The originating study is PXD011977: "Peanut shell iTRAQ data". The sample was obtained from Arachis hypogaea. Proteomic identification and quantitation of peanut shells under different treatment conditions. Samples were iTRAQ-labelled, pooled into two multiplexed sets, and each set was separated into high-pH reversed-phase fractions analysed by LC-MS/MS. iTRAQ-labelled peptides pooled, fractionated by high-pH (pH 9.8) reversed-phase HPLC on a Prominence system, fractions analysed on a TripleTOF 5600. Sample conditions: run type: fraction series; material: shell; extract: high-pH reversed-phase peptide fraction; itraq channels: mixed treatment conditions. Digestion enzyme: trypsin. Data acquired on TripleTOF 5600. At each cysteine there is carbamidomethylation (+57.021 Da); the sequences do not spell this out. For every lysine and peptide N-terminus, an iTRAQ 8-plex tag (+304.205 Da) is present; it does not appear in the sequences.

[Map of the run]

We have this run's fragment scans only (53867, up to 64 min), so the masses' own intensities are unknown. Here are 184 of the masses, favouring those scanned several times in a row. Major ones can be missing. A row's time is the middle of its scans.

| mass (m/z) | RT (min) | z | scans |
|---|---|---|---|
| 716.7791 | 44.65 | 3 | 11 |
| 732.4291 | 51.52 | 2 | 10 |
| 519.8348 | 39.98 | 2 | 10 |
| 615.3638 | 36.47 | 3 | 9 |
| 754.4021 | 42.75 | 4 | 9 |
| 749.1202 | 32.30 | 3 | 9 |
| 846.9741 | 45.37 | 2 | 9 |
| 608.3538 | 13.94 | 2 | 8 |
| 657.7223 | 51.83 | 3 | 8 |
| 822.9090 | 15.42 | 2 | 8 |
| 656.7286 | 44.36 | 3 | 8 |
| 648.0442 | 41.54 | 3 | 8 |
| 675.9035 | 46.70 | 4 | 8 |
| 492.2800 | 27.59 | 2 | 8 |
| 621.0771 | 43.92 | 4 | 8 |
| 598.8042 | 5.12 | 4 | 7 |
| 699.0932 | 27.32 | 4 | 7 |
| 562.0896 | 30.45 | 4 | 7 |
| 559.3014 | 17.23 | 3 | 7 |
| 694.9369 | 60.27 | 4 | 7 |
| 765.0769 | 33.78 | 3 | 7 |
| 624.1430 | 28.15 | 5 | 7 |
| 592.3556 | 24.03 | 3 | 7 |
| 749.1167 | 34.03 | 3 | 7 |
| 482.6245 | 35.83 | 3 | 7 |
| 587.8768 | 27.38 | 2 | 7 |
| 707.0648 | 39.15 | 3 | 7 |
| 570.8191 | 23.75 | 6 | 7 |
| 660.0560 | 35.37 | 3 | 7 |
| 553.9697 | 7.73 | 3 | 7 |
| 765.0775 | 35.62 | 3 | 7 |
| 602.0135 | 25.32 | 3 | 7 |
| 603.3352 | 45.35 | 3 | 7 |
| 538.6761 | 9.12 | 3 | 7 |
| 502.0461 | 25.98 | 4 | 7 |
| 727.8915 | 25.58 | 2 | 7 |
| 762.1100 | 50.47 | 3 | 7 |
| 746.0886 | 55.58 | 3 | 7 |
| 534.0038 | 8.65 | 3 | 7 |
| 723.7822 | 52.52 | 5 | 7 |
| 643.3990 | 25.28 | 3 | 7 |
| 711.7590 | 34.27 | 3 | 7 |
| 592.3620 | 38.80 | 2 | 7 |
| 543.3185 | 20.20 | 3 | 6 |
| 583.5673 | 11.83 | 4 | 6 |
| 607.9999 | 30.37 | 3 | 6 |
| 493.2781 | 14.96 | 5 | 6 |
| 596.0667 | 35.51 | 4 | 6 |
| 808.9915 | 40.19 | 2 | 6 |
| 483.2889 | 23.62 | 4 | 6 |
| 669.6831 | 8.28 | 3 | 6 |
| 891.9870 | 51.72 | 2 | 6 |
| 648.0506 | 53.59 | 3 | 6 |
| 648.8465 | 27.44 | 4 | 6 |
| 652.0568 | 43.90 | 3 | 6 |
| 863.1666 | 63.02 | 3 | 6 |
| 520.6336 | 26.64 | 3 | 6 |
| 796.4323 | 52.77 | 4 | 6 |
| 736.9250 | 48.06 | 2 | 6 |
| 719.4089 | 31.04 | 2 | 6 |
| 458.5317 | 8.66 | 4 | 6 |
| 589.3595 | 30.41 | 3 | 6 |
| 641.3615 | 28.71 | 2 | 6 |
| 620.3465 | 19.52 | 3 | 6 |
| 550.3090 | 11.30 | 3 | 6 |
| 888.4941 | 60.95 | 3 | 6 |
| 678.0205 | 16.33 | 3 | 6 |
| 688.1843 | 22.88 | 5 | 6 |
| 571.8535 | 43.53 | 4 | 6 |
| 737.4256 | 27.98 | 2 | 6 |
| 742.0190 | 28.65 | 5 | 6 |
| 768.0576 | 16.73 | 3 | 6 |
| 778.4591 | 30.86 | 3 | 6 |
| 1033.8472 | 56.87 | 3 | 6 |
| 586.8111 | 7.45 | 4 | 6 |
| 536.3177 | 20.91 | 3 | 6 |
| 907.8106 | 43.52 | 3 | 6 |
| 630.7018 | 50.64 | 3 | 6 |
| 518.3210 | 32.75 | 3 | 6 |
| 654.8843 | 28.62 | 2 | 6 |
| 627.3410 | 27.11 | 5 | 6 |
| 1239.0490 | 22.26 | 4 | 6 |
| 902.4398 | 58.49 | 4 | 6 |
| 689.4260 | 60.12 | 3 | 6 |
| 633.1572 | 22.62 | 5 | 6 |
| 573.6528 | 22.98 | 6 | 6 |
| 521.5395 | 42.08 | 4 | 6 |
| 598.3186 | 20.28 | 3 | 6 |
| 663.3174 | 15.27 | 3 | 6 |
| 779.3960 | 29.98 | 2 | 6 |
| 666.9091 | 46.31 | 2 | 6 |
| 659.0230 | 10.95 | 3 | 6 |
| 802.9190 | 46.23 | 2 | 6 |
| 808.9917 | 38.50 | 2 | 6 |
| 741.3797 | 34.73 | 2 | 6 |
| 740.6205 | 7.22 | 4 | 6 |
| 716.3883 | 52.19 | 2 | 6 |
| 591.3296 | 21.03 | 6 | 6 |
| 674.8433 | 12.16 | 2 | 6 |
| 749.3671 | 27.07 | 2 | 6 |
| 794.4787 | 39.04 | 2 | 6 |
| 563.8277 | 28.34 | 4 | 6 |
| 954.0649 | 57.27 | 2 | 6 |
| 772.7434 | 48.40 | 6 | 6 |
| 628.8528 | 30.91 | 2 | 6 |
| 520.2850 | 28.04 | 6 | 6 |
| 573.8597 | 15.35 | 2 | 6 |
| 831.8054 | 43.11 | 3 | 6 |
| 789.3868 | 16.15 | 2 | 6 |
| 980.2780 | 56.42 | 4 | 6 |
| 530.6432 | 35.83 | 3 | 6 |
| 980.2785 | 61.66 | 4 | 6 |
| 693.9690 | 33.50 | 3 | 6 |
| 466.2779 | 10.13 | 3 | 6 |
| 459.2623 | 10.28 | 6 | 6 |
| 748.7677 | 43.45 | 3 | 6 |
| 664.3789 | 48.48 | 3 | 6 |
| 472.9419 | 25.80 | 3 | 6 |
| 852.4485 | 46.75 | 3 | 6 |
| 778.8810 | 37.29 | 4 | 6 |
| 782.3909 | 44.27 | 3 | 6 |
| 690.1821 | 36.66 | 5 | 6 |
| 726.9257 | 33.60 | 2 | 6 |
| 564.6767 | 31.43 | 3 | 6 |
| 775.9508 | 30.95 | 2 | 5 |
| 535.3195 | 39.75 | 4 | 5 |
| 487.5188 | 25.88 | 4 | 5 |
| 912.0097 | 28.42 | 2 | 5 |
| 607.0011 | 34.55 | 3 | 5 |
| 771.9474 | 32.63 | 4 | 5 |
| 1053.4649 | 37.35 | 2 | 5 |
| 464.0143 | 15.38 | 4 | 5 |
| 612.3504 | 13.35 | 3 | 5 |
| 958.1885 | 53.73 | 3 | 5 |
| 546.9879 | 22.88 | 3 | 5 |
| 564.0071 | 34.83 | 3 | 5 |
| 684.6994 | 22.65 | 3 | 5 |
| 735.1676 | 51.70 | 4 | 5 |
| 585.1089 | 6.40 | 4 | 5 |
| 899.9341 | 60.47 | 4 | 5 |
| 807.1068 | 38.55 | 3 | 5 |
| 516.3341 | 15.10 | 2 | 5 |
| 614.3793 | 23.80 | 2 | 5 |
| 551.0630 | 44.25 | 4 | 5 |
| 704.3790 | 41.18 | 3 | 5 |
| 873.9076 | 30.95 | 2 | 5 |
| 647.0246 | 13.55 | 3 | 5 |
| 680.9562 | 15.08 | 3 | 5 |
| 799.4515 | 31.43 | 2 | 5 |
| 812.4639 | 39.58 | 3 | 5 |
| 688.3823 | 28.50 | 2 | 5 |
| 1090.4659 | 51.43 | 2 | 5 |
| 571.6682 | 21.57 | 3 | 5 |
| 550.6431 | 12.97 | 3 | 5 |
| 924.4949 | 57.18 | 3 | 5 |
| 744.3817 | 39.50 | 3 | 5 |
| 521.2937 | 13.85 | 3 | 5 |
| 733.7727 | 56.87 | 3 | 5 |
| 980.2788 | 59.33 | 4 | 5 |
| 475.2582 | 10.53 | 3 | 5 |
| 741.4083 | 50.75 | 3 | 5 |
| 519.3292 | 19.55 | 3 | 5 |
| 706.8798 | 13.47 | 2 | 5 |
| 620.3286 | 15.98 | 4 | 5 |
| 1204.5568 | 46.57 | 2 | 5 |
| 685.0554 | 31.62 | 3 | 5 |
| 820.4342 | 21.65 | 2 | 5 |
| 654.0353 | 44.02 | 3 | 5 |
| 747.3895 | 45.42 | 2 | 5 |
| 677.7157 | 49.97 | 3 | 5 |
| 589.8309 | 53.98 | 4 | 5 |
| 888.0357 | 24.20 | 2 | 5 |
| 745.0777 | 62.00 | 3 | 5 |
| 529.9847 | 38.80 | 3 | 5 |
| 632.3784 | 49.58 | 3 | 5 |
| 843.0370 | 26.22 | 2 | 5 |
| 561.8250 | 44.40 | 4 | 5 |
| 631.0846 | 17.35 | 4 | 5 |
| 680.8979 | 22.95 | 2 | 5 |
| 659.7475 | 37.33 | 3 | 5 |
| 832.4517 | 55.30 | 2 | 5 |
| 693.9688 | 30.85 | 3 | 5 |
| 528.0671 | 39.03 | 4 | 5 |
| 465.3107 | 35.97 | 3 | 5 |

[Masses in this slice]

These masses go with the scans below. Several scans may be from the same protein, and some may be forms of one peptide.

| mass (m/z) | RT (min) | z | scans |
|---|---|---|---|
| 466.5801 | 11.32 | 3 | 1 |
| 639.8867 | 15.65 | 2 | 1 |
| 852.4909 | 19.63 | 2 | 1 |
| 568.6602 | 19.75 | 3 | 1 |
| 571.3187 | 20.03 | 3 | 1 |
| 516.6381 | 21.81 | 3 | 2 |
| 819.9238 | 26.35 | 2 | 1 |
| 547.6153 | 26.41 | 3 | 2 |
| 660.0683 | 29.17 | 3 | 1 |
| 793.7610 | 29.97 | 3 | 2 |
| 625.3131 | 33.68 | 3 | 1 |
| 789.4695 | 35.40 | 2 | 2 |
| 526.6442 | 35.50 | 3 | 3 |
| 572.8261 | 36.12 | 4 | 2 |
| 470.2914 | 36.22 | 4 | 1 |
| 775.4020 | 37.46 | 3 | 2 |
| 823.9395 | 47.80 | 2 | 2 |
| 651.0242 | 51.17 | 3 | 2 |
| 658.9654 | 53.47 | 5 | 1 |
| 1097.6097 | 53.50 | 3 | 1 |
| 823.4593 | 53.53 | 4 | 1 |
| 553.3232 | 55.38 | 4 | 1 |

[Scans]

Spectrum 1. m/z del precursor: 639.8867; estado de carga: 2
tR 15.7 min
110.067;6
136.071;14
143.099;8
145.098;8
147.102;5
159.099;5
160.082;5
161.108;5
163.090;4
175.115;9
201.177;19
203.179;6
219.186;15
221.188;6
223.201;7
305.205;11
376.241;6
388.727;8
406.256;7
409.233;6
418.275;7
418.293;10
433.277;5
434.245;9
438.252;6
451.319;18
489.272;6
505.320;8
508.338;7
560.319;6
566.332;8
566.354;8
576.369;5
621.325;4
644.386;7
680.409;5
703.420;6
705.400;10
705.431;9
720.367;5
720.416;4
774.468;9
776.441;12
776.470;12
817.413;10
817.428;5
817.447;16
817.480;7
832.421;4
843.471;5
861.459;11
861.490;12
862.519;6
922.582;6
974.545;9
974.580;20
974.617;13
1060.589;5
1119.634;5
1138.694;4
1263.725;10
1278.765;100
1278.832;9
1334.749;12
Candidate: ISTIASVQR (prob. 90%)
Source protein: Peroxidase (Ahy_A01g001543, A0A445ENL7)
Fragment annotation: y1 at 175.12, b1 at 418.29, y4 at 489.27, b2 at 505.32, y5 at 560.32, y8-H2O at 843.47, y8 at 861.49, p at 1278.77

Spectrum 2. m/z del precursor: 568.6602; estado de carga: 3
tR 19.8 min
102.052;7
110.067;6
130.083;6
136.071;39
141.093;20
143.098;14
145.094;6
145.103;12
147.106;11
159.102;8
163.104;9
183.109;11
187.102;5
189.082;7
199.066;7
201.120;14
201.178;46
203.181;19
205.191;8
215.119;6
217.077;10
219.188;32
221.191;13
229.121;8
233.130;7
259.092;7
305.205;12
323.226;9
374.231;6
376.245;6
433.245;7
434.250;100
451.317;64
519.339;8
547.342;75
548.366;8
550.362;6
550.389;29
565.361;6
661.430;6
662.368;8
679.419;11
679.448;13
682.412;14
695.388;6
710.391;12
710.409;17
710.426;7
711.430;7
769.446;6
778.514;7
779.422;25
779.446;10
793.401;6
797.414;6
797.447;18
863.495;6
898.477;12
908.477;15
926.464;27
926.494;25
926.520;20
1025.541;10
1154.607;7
Candidate: ELYSEVEVK (prob. 99%)
Source protein: SNU114 homolog (Ahy_A01g001309, A0A445EN56)
Fragment annotation: int. EV at 229.12, b1 at 434.25, y1 at 451.32, a2 at 519.34, b2 at 547.34, y2 at 550.39, y3-H2O at 661.43, y3 at 679.42, a3 at 682.41, b3 at 710.41, b4-H2O at 779.42, b4 at 797.45, b5-H2O at 908.48, b5 at 926.46, b6 at 1025.54, b7 at 1154.61

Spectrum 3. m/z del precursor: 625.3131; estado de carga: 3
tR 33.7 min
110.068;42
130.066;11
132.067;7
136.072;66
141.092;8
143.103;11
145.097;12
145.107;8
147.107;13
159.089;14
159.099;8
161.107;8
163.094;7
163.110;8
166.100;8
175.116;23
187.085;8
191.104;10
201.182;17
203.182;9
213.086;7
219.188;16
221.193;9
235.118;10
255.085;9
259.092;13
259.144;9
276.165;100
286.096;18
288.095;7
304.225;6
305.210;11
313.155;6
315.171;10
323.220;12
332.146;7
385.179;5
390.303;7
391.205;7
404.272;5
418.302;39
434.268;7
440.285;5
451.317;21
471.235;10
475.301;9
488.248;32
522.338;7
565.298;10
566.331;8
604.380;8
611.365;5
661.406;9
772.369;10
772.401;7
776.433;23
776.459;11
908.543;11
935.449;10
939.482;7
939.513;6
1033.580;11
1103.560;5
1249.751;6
Candidate: LWGDYYFHPDTR (prob. 99%)
Source protein: SNU114 homolog (Ahy_A01g001309, A0A445EN56)
Fragment annotation: Imm-H at 110.07, Imm-W at 159.09, y1 at 175.12, y2-NH3 at 259.14, y2 at 276.17, y5 2+ at 313.16, a1 at 390.30, b1 at 418.30, y4 at 488.25, b2 at 604.38, b3 at 661.41, y6 at 772.37, b4 at 776.43, y7 at 935.45, b5 at 939.48

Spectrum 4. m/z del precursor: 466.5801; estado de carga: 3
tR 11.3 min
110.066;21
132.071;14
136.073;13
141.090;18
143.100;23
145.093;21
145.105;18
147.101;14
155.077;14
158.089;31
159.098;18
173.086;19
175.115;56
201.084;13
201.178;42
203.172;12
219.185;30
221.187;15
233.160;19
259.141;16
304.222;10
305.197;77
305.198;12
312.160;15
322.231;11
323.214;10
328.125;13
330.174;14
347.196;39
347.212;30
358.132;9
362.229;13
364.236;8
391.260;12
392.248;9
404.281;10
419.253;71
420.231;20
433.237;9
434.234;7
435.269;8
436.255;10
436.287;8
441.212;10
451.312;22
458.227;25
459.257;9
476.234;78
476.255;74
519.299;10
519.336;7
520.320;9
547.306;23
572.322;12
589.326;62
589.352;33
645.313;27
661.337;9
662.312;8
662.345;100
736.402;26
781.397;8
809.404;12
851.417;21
Candidate: NQDFIEATR (prob. 99%)
Source protein: Aspartic proteinase (Ahy_A09g045024, A0A445BLC4)
Fragment annotation: y1-NH3 at 158.09, y1 at 175.12, y2-NH3 at 259.14, y3-NH3 at 330.17, y3 at 347.20, a1 at 391.26, b1 at 419.25, y4-H2O at 458.23, y4 at 476.26, b2 at 547.31, y5 at 589.33, b3-NH3 at 645.31, b3 at 662.35, y6 at 736.40, b4 at 809.40, y7 at 851.42

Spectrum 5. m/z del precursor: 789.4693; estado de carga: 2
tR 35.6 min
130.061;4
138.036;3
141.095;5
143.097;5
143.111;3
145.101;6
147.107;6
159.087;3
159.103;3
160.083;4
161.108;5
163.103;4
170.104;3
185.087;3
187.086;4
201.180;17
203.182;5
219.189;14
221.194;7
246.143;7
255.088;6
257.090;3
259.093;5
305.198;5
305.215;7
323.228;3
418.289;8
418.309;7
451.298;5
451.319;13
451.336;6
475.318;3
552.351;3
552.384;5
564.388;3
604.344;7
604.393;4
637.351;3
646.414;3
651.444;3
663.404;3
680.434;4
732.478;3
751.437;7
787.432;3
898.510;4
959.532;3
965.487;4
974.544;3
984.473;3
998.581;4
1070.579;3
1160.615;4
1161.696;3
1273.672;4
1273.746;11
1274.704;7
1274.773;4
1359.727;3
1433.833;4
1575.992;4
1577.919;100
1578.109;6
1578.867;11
Candidate: LGEFFQTK (prob. 90%)
Source protein: SNU114 homolog (Ahy_A01g001309, A0A445EN56)
Fragment annotation: intact tag at 305.22, b1 at 418.29, y1 at 451.32, b2 at 475.32, y3-NH3 at 663.40, y3 at 680.43, b4 at 751.44, b5 at 898.51, y5 at 974.54, y7 at 1160.62, p at 1577.92

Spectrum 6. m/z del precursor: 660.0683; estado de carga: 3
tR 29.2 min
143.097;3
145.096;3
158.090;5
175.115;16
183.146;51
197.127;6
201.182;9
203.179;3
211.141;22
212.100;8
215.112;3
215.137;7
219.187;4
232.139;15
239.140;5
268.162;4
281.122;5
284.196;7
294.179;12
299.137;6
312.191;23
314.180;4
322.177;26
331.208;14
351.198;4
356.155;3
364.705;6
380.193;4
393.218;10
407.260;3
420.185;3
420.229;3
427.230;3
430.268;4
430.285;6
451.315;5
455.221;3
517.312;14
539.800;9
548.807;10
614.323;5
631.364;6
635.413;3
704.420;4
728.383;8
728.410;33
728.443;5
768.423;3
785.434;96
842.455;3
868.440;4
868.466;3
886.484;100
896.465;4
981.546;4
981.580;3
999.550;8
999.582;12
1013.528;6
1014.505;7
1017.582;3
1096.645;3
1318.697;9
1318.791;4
Candidate: SIQALAEAGVVPSK (prob. 60%); else ELGQKLNEIIGR (prob. 5%)
Source protein: SLH domain-containing protein (Ahy_B05g076562, A0A444Z3W4), if the peptide is right
Fragment annotation, taking the likeliest candidate: y1 at 451.32, y3 at 635.41, b4 at 704.42, b7-H2O at 999.58, b7 at 1017.58

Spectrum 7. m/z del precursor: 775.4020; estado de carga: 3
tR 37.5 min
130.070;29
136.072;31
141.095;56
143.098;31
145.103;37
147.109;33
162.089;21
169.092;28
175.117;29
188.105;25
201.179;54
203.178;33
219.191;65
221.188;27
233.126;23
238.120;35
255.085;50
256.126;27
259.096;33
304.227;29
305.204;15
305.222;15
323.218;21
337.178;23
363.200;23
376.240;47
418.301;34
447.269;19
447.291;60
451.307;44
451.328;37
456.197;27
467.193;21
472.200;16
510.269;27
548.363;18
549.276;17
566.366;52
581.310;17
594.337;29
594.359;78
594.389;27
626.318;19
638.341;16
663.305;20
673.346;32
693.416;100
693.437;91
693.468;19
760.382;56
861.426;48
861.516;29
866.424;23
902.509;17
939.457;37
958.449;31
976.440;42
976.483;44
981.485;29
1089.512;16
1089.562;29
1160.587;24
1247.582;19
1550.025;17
Candidate: AAFVPASESALDTSYFTSR (prob. 99%)
Source protein: non-specific serine/threonine protein kinase (Ahy_A05g022775, A0A445D1U0)
Fragment annotation: y1 at 175.12, y3 at 363.20, b2 at 447.29, y4 at 510.27, a3 at 566.37, b3 at 594.36, b4 at 693.42, y7 at 861.43, b6 at 861.52, y17 2+ at 939.46, y8 at 976.44, y9 at 1089.51, y11 at 1247.58

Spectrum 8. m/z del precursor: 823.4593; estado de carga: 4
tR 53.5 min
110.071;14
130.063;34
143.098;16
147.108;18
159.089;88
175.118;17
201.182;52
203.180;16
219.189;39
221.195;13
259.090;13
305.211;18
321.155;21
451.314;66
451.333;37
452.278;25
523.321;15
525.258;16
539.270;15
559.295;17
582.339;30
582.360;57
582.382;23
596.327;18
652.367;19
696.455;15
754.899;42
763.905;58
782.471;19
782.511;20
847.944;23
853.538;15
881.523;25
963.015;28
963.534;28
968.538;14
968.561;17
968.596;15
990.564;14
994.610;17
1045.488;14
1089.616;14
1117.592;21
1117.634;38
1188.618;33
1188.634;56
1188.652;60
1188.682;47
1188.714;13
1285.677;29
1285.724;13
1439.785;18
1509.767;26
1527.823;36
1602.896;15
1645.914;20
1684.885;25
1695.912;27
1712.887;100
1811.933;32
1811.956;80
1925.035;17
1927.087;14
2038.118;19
Candidate: DRMPIAEAPPGSWVLIEGVDASIMK (prob. 99%)
Source protein: SNU114 homolog (Ahy_A01g001309, A0A445EN56)
Fragment annotation: intact tag at 305.21, y1 at 451.31, b7 2+ at 559.30, y2 at 582.36, b12-H2O 2+ at 754.90, b12 2+ at 763.91, y4 at 782.47, b13-H2O 2+ at 847.94, b15 2+ at 963.02, y6 at 968.54, b7 at 1117.59, b8 at 1188.63, b9 at 1285.68, b11 at 1439.79, b12-NH3 at 1509.77, a13 at 1684.89, b13 at 1712.89, b14 at 1811.93, b15 at 1925.04, b16 at 2038.12

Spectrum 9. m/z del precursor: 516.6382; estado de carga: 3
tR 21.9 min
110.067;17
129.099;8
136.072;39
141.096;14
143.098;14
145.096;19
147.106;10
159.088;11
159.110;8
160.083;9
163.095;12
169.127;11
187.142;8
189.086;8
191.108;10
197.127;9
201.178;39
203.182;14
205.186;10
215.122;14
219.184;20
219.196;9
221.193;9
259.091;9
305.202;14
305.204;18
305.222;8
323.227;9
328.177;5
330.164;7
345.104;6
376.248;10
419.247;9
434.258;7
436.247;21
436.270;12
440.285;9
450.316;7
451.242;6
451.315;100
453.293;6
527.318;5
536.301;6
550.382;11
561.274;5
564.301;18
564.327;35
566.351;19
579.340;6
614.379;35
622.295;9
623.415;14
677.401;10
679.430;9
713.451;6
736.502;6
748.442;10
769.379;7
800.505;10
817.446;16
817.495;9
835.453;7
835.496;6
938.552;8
Candidate: MQLASVYK (prob. 99%)
Source protein: Band 7 domain-containing protein (Ahy_A05g023870, A0A445D4Q6)
Fragment annotation: b1 at 436.25, y5 2+ at 436.27, y1 at 451.32, b2 at 564.30, y2 at 614.38, b3 at 677.40, y3 at 713.45, b4 at 748.44, b5-H2O at 817.45, b5 at 835.45

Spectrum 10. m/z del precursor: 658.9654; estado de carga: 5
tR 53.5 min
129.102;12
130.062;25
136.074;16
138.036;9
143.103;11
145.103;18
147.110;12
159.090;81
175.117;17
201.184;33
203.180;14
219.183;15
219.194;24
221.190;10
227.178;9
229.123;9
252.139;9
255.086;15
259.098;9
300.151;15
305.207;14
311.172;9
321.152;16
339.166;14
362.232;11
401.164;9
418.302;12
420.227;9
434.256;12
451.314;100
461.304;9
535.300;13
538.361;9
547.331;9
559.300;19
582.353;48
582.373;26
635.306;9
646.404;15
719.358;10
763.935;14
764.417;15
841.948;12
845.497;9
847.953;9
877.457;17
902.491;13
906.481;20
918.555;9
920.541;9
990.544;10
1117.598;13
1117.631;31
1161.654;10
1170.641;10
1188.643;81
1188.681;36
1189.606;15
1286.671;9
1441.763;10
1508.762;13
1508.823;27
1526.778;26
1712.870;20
The same neutral mass as scan 8, in a different charge state and at about the same time. The peaks in common include scan 8's b7, b7 2+, b8, b13, y1 and y2.
Candidate: DRMPIAEAPPGSWVLIEGVDASIMK (prob. 90%)
Source protein: SNU114 homolog (Ahy_A01g001309, A0A445EN56)
Fragment annotation: Imm-W at 159.09, int. PPGS at 339.17, int. EGVD at 401.16, y1 at 451.31, b7 2+ at 559.30, y2 at 582.35, b14 2+ at 906.48, b7 at 1117.60, b8-H2O at 1170.64, b8 at 1188.64, b12-H2O at 1508.76, b12 at 1526.78, b13 at 1712.87

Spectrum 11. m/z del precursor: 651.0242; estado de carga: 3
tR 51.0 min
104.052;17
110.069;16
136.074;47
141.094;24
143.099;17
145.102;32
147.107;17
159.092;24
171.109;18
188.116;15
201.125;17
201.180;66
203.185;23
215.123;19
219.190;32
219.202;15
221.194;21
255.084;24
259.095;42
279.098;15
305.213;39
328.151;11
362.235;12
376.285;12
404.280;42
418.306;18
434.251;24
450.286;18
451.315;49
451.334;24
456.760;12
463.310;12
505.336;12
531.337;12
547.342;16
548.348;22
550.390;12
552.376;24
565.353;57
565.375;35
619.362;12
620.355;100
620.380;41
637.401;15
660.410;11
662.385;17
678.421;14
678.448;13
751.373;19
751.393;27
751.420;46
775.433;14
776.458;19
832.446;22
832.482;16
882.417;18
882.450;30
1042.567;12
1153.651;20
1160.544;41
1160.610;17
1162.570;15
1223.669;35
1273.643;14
Candidate: VTDMMYDLINK (prob. 99%)
Source protein: ACT domain-containing protein (Ahy_B03g068763, A0A445AAT5)
Fragment annotation: Imm-M at 104.05, Imm-Y at 136.07, intact tag at 305.21, a1 at 376.29, b1 at 404.28, y1 at 451.32, b2 at 505.34, y2 at 565.35, b3 at 620.36, y3 at 678.45, b4 at 751.39, b5 at 882.45, b7 at 1160.54

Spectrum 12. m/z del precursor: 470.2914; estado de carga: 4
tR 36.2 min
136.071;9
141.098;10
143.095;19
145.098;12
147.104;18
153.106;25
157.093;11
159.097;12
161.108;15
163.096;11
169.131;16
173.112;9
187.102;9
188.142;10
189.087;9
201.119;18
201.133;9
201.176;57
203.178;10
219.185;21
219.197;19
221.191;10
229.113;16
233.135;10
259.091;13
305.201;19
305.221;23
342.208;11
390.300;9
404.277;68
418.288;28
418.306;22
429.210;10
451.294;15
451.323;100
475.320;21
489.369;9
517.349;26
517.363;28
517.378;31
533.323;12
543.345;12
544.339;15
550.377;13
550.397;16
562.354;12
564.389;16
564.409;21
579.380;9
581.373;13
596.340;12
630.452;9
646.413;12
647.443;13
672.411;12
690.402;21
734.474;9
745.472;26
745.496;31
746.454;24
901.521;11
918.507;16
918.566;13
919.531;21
Candidate: LGSQLDILSPVK (prob. 99%)
Source protein: 60S ribosomal protein (Ahy_B02g060505, A0A445AIM2)
Fragment annotation: a1 at 390.30, y1 at 451.32, b2 at 475.32, b3-H2O at 544.34, y2 at 550.38, b3 at 562.35, y3 at 647.44, b4-H2O at 672.41, b4 at 690.40, y4 at 734.47, b6 at 918.51

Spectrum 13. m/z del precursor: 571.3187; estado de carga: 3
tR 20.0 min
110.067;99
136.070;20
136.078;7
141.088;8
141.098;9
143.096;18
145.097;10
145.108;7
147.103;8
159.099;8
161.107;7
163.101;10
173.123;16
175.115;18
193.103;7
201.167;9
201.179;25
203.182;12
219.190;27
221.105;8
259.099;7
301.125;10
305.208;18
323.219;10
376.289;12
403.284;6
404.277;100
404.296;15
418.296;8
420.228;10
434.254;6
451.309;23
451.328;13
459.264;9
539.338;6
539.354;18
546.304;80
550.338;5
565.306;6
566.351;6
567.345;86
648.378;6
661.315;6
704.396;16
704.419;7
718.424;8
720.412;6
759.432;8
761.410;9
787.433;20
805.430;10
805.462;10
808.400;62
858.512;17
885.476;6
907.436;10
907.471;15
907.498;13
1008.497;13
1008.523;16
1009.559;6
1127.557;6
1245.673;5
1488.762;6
Candidate: VYHTVFDSGNLR (prob. 99%)
Source protein: Aspartic proteinase (Ahy_A09g045024, A0A445BLC4)
Fragment annotation: Imm-Y at 136.08, a1 at 376.29, b1 at 404.28, y4 at 459.26, a2 at 539.35, y5 at 546.30, p-H2O 3+ at 565.31, b2 at 567.35, y6 at 661.32, b3 at 704.40, b4-H2O at 787.43, b4 at 805.46, y7 at 808.40, y8 at 907.47, y9 at 1008.52, y10-H2O at 1127.56

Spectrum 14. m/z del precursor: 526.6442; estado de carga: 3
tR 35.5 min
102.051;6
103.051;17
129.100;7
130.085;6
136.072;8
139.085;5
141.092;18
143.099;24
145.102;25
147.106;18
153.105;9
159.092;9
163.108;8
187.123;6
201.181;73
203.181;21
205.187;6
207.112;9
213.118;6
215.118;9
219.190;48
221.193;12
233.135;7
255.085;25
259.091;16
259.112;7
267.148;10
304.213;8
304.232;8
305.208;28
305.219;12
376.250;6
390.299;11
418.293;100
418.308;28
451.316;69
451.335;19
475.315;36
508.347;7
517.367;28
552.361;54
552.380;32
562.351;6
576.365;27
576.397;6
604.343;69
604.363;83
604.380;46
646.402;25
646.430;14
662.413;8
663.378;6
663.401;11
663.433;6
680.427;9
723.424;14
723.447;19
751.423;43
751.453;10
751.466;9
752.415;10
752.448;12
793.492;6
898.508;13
The same neutral mass as scan 5, in a different charge state and at about the same time. Shared peaks include scan 5's b1, b2, b4, b5, y1 and y3.
Candidate: LGEFFQTK (prob. 99%)
Source protein: SNU114 homolog (Ahy_A01g001309, A0A445EN56)
Fragment annotation: a1 at 390.30, b1 at 418.29, y1 at 451.32, b2 at 475.32, y2 at 552.36, a3 at 576.37, b3 at 604.36, y3-H2O at 662.41, y3-NH3 at 663.40, y3 at 680.43, b4 at 751.42, b5 at 898.51

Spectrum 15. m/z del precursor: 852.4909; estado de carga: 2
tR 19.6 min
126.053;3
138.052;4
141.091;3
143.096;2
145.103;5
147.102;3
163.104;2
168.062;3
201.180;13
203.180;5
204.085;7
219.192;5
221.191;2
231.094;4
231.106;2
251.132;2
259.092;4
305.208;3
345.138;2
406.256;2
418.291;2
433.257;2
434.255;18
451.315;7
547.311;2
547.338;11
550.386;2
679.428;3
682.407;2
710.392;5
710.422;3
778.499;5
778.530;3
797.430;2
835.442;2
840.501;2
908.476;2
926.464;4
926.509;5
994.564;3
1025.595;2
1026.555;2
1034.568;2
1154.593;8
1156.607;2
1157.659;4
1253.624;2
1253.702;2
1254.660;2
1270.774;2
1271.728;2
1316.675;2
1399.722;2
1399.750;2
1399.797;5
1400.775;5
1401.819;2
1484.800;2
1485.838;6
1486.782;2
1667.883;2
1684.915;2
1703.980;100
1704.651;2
Same neutral mass as scan 2, at another charge and at about the same time. Recurring here: that scan's b2, b3, b4, b5, b7, y1, y2 and y3.
Candidate: ELYSEVEVK (prob. 99%)
Source protein: SNU114 homolog (Ahy_A01g001309, A0A445EN56)
Fragment annotation: a1 at 406.26, b1 at 434.26, y1 at 451.32, b2 at 547.34, y2 at 550.39, y3 at 679.43, a3 at 682.41, b3 at 710.39, y4 at 778.50, b4 at 797.43, b5-H2O at 908.48, b5 at 926.46, y6 at 994.56, b7 at 1154.59, y8-NH3 at 1253.70

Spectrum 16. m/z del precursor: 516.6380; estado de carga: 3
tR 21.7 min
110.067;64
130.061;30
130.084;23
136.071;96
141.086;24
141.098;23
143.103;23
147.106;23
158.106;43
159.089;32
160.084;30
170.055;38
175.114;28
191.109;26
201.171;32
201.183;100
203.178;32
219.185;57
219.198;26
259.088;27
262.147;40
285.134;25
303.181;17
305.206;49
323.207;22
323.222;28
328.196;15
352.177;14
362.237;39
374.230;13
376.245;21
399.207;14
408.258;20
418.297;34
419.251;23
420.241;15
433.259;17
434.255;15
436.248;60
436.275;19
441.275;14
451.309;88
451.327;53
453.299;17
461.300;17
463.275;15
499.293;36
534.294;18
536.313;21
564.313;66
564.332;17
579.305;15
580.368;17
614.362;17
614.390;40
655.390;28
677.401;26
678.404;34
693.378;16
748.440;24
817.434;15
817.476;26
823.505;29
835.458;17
The same precursor as scan 9 and at about the same time. Shared peaks include that scan's b1, b2, b3, b4, b5, y1 and y2.
Candidate: MQLASVYK (prob. 99%)
Source protein: Band 7 domain-containing protein (Ahy_A05g023870, A0A445D4Q6)
Fragment annotation: a1 at 408.26, b1 at 436.25, y1 at 451.31, a2 at 536.31, b2 at 564.31, y2 at 614.39, b3 at 677.40, b4 at 748.44, b5 at 835.46

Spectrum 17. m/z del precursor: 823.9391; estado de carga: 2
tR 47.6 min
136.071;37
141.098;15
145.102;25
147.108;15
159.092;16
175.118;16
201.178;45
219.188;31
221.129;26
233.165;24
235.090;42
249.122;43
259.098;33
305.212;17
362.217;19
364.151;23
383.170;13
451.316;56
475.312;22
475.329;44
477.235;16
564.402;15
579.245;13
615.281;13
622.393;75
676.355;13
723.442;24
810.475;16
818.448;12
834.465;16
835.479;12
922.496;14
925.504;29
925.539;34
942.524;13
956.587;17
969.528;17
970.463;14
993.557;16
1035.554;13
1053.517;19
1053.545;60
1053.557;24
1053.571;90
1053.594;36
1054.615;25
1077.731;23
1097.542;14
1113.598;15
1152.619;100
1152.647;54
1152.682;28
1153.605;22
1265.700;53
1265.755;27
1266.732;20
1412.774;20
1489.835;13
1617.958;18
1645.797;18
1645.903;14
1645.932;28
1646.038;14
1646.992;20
Candidate: GLFTSDQVLFTD (prob. 99%)
Source protein: Peroxidase (Ahy_A01g001543, A0A445ENL7)
Fragment annotation: y2 at 235.09, intact tag at 305.21, y3-H2O at 364.15, b2 at 475.31, y4-H2O at 477.24, b3 at 622.39, b4 at 723.44, b5 at 810.48, b6 at 925.50, b7-H2O at 1035.55, b7 at 1053.56, b8 at 1152.62, b9 at 1265.70, b10 at 1412.77

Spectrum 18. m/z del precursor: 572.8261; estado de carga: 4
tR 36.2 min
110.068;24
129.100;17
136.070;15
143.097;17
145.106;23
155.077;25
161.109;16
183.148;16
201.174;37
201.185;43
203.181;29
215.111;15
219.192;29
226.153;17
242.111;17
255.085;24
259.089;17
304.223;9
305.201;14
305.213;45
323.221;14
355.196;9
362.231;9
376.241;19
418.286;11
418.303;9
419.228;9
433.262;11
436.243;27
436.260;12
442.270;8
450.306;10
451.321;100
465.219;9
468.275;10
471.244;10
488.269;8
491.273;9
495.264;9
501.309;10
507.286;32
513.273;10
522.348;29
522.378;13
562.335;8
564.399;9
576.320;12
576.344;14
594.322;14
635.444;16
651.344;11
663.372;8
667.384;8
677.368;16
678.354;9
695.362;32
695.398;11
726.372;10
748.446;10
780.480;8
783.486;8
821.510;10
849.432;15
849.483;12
Candidate: MASTPGVSATLFN[Deamidated]ALAK (prob. 85%); else MASTPGVSATLFNALAK via the M+1 peak (prob. 10%)
Source protein: ACT domain-containing protein (Ahy_B03g068763, A0A445AAT5)
Fragment annotation, taking the likeliest candidate: intact tag at 305.21, int. TPGV at 355.20, b1 at 436.26, y1 at 451.32, b2 at 507.29, y2 at 522.35, b3-H2O at 576.32, b3 at 594.32, y3 at 635.44, b4-H2O at 677.37, b4 at 695.36, y5 at 821.51, b6 at 849.43

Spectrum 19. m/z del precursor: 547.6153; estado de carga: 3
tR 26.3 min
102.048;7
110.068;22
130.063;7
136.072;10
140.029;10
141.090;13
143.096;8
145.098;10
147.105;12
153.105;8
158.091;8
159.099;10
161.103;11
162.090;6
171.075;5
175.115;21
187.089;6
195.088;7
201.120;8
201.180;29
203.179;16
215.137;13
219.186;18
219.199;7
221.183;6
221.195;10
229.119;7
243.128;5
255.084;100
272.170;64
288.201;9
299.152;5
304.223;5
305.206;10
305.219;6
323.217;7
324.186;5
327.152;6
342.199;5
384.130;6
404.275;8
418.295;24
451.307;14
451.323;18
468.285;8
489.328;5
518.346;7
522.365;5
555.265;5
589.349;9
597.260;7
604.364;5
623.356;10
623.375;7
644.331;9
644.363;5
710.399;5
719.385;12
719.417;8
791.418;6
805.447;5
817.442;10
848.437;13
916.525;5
Candidate: LADDEFGLSDPR via the M+2 peak (prob. 99%)
Source protein: CG-1 domain-containing protein (Ahy_A10g050816, A0A445BAK6)
Fragment annotation: y1-NH3 at 158.09, y1 at 175.12, y2 at 272.17, b1 at 418.30, b2 at 489.33, b3 at 604.36, y6 at 644.33, b4 at 719.39, y7 at 791.42, b5 at 848.44

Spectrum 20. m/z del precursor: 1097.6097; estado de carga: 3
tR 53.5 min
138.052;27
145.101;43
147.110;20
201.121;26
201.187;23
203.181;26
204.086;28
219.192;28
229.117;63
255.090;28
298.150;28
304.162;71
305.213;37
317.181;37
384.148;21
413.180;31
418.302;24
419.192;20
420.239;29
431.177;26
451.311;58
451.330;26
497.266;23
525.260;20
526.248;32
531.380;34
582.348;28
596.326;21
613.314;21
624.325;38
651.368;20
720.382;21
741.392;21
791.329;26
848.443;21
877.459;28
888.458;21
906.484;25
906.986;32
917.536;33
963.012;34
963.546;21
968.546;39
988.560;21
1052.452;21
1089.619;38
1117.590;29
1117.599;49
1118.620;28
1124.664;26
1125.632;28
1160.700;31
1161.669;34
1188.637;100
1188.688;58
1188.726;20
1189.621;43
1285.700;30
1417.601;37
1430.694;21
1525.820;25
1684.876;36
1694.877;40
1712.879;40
The same neutral mass as scan 8, at another charge and at about the same time. Recurring here: scan 8's b7, b8, b9, b13, b15 2+, y1, y2 and y6.
Candidate: DRMPIAEAPPGSWVLIEGVDASIMK (prob. 99%)
Source protein: SNU114 homolog (Ahy_A01g001309, A0A445EN56)
Fragment annotation: intact tag at 305.21, b1 at 420.24, y1 at 451.31, y2 at 582.35, b11 2+ at 720.38, b13-NH3 2+ at 848.44, b14 2+ at 906.48, b14 2+ isotope at 906.99, b5 at 917.54, b15 2+ at 963.01, y6 at 968.55, b6 at 988.56, b7 at 1117.60, b8 at 1188.64, b9 at 1285.70, a13 at 1684.88, b13-H2O at 1694.88, b13 at 1712.88

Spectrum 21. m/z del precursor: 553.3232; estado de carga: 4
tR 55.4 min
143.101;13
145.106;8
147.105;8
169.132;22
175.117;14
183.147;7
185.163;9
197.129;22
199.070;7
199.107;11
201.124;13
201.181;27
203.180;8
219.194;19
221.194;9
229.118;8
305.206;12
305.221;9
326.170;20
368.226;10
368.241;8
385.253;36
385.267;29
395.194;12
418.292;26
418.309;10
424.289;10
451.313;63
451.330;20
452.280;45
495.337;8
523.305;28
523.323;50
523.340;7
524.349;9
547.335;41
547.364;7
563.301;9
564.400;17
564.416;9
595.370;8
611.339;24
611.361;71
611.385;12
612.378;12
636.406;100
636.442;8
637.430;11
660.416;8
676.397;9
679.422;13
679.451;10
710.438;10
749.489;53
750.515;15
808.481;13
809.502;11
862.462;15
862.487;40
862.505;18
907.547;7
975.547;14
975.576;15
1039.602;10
Candidate: LELSDIPVESLVPEPLR (prob. 99%)
Source protein: ACT domain-containing protein (Ahy_B03g068763, A0A445AAT5)
Fragment annotation: y1 at 175.12, int. DIP at 326.17, y3-NH3 at 368.23, y3 at 385.25, b1 at 418.29, b2 at 547.34, y5 at 611.34, b3 at 660.42, b5 at 862.49, b6 at 975.58

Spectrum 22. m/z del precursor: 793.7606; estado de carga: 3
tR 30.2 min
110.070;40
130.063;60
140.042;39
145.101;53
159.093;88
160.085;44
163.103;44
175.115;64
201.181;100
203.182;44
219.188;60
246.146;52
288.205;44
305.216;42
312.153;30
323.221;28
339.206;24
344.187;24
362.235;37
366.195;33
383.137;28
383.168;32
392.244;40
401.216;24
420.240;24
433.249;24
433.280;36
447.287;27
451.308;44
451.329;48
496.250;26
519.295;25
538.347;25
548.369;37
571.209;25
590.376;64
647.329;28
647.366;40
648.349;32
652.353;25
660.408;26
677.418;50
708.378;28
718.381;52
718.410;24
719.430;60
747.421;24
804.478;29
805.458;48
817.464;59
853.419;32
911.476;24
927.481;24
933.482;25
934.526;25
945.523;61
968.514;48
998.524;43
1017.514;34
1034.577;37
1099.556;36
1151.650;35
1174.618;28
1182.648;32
Candidate: QLNSGETWTIQVAAGTTAAR (prob. 90%)
Source protein: Thaumatin-like protein (Ahy_B03g064030, A0A444ZYH2)
Fragment annotation: Imm-W at 159.09, intact tag at 305.22, y4-NH3 at 401.22, b1 at 433.28, y5 at 519.30, y7 at 647.37, b3 at 660.41, y8 at 718.38, b4 at 747.42, y9 at 817.46, b6 at 933.48, y10 at 945.52, b7-NH3 at 1017.51

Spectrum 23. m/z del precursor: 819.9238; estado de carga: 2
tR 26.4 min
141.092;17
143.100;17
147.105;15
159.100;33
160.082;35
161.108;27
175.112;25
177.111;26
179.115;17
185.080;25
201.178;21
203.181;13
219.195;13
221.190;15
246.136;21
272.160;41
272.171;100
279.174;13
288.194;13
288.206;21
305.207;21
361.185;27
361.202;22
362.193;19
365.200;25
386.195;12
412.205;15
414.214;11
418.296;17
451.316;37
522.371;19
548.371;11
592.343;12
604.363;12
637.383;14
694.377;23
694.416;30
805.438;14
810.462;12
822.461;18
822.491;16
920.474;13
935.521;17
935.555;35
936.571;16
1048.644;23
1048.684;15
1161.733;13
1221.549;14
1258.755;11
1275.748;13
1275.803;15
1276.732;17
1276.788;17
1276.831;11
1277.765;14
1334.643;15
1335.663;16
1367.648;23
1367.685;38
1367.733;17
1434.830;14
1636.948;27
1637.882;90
Candidate: unidentified

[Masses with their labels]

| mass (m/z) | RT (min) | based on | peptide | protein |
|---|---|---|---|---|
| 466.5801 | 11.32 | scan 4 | NQDFIEATR | Aspartic proteinase (A0A445BLC4) |
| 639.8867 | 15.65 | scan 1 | ISTIASVQR | Peroxidase (A0A445ENL7) |
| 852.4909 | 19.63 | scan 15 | ELYSEVEVK | SNU114 homolog (A0A445EN56) |
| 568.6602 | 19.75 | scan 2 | ELYSEVEVK | SNU114 homolog (A0A445EN56) |
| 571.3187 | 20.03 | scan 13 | VYHTVFDSGNLR | Aspartic proteinase (A0A445BLC4) |
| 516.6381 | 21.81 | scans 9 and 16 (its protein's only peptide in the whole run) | MQLASVYK | Band 7 domain-containing protein (A0A445D4Q6) (rests on one peptide) |
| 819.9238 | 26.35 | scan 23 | no label | - |
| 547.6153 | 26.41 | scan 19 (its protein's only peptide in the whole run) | LADDEFGLSDPR via the M+2 peak | CG-1 domain-containing protein (A0A445BAK6) (rests on one peptide) |
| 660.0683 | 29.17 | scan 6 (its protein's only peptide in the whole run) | SIQALAEAGVVPSK (uncertain) | SLH domain-containing protein (A0A444Z3W4), if the peptide is right (rests on one peptide) |
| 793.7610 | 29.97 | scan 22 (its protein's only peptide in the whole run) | QLNSGETWTIQVAAGTTAAR | Thaumatin-like protein (A0A444ZYH2) (rests on one peptide) |
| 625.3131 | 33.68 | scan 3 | LWGDYYFHPDTR | SNU114 homolog (A0A445EN56) |
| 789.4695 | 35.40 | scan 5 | LGEFFQTK | SNU114 homolog (A0A445EN56) |
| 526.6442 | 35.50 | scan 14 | LGEFFQTK | SNU114 homolog (A0A445EN56) |
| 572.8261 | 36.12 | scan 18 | MASTPGVSATLFN[Deamidated]ALAK | ACT domain-containing protein (A0A445AAT5) |
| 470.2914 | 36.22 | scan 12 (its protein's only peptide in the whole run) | LGSQLDILSPVK | 60S ribosomal protein (A0A445AIM2) (rests on one peptide) |
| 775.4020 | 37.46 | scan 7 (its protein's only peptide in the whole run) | AAFVPASESALDTSYFTSR | non-specific serine/threonine protein kinase (A0A445D1U0) (rests on one peptide) |
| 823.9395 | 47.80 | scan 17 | GLFTSDQVLFTD | Peroxidase (A0A445ENL7) |
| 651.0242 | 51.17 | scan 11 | VTDMMYDLINK | ACT domain-containing protein (A0A445AAT5) |
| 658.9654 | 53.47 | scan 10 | DRMPIAEAPPGSWVLIEGVDASIMK | SNU114 homolog (A0A445EN56) |
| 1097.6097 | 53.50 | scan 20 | DRMPIAEAPPGSWVLIEGVDASIMK | SNU114 homolog (A0A445EN56) |
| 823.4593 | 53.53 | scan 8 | DRMPIAEAPPGSWVLIEGVDASIMK | SNU114 homolog (A0A445EN56) |
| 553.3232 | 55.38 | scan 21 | LELSDIPVESLVPEPLR | ACT domain-containing protein (A0A445AAT5) |

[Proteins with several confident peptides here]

- Scans 1 and 17: 2 peptides of Peroxidase (Ahy_A01g001543, A0A445ENL7). These scans cover residues 155-163 and 268-279 of its 328 residues.
- Scans 2, 3, 5, 8, 10, 14, 15 and 20: 4 peptides of SNU114 homolog (Ahy_A01g001309, A0A445EN56). These scans cover residues 367-378, 561-585, 670-678 and 738-745 of its 997 residues.
- Scans 4 and 13: 2 peptides of Aspartic proteinase (Ahy_A09g045024, A0A445BLC4). These scans cover residues 171-179 and 490-501 of its 508 residues.
- Scans 11, 18 and 21: 3 peptides of ACT domain-containing protein (Ahy_B03g068763, A0A445AAT5). These scans cover residues 132-142, 514-530 and 804-820 of its 932 residues.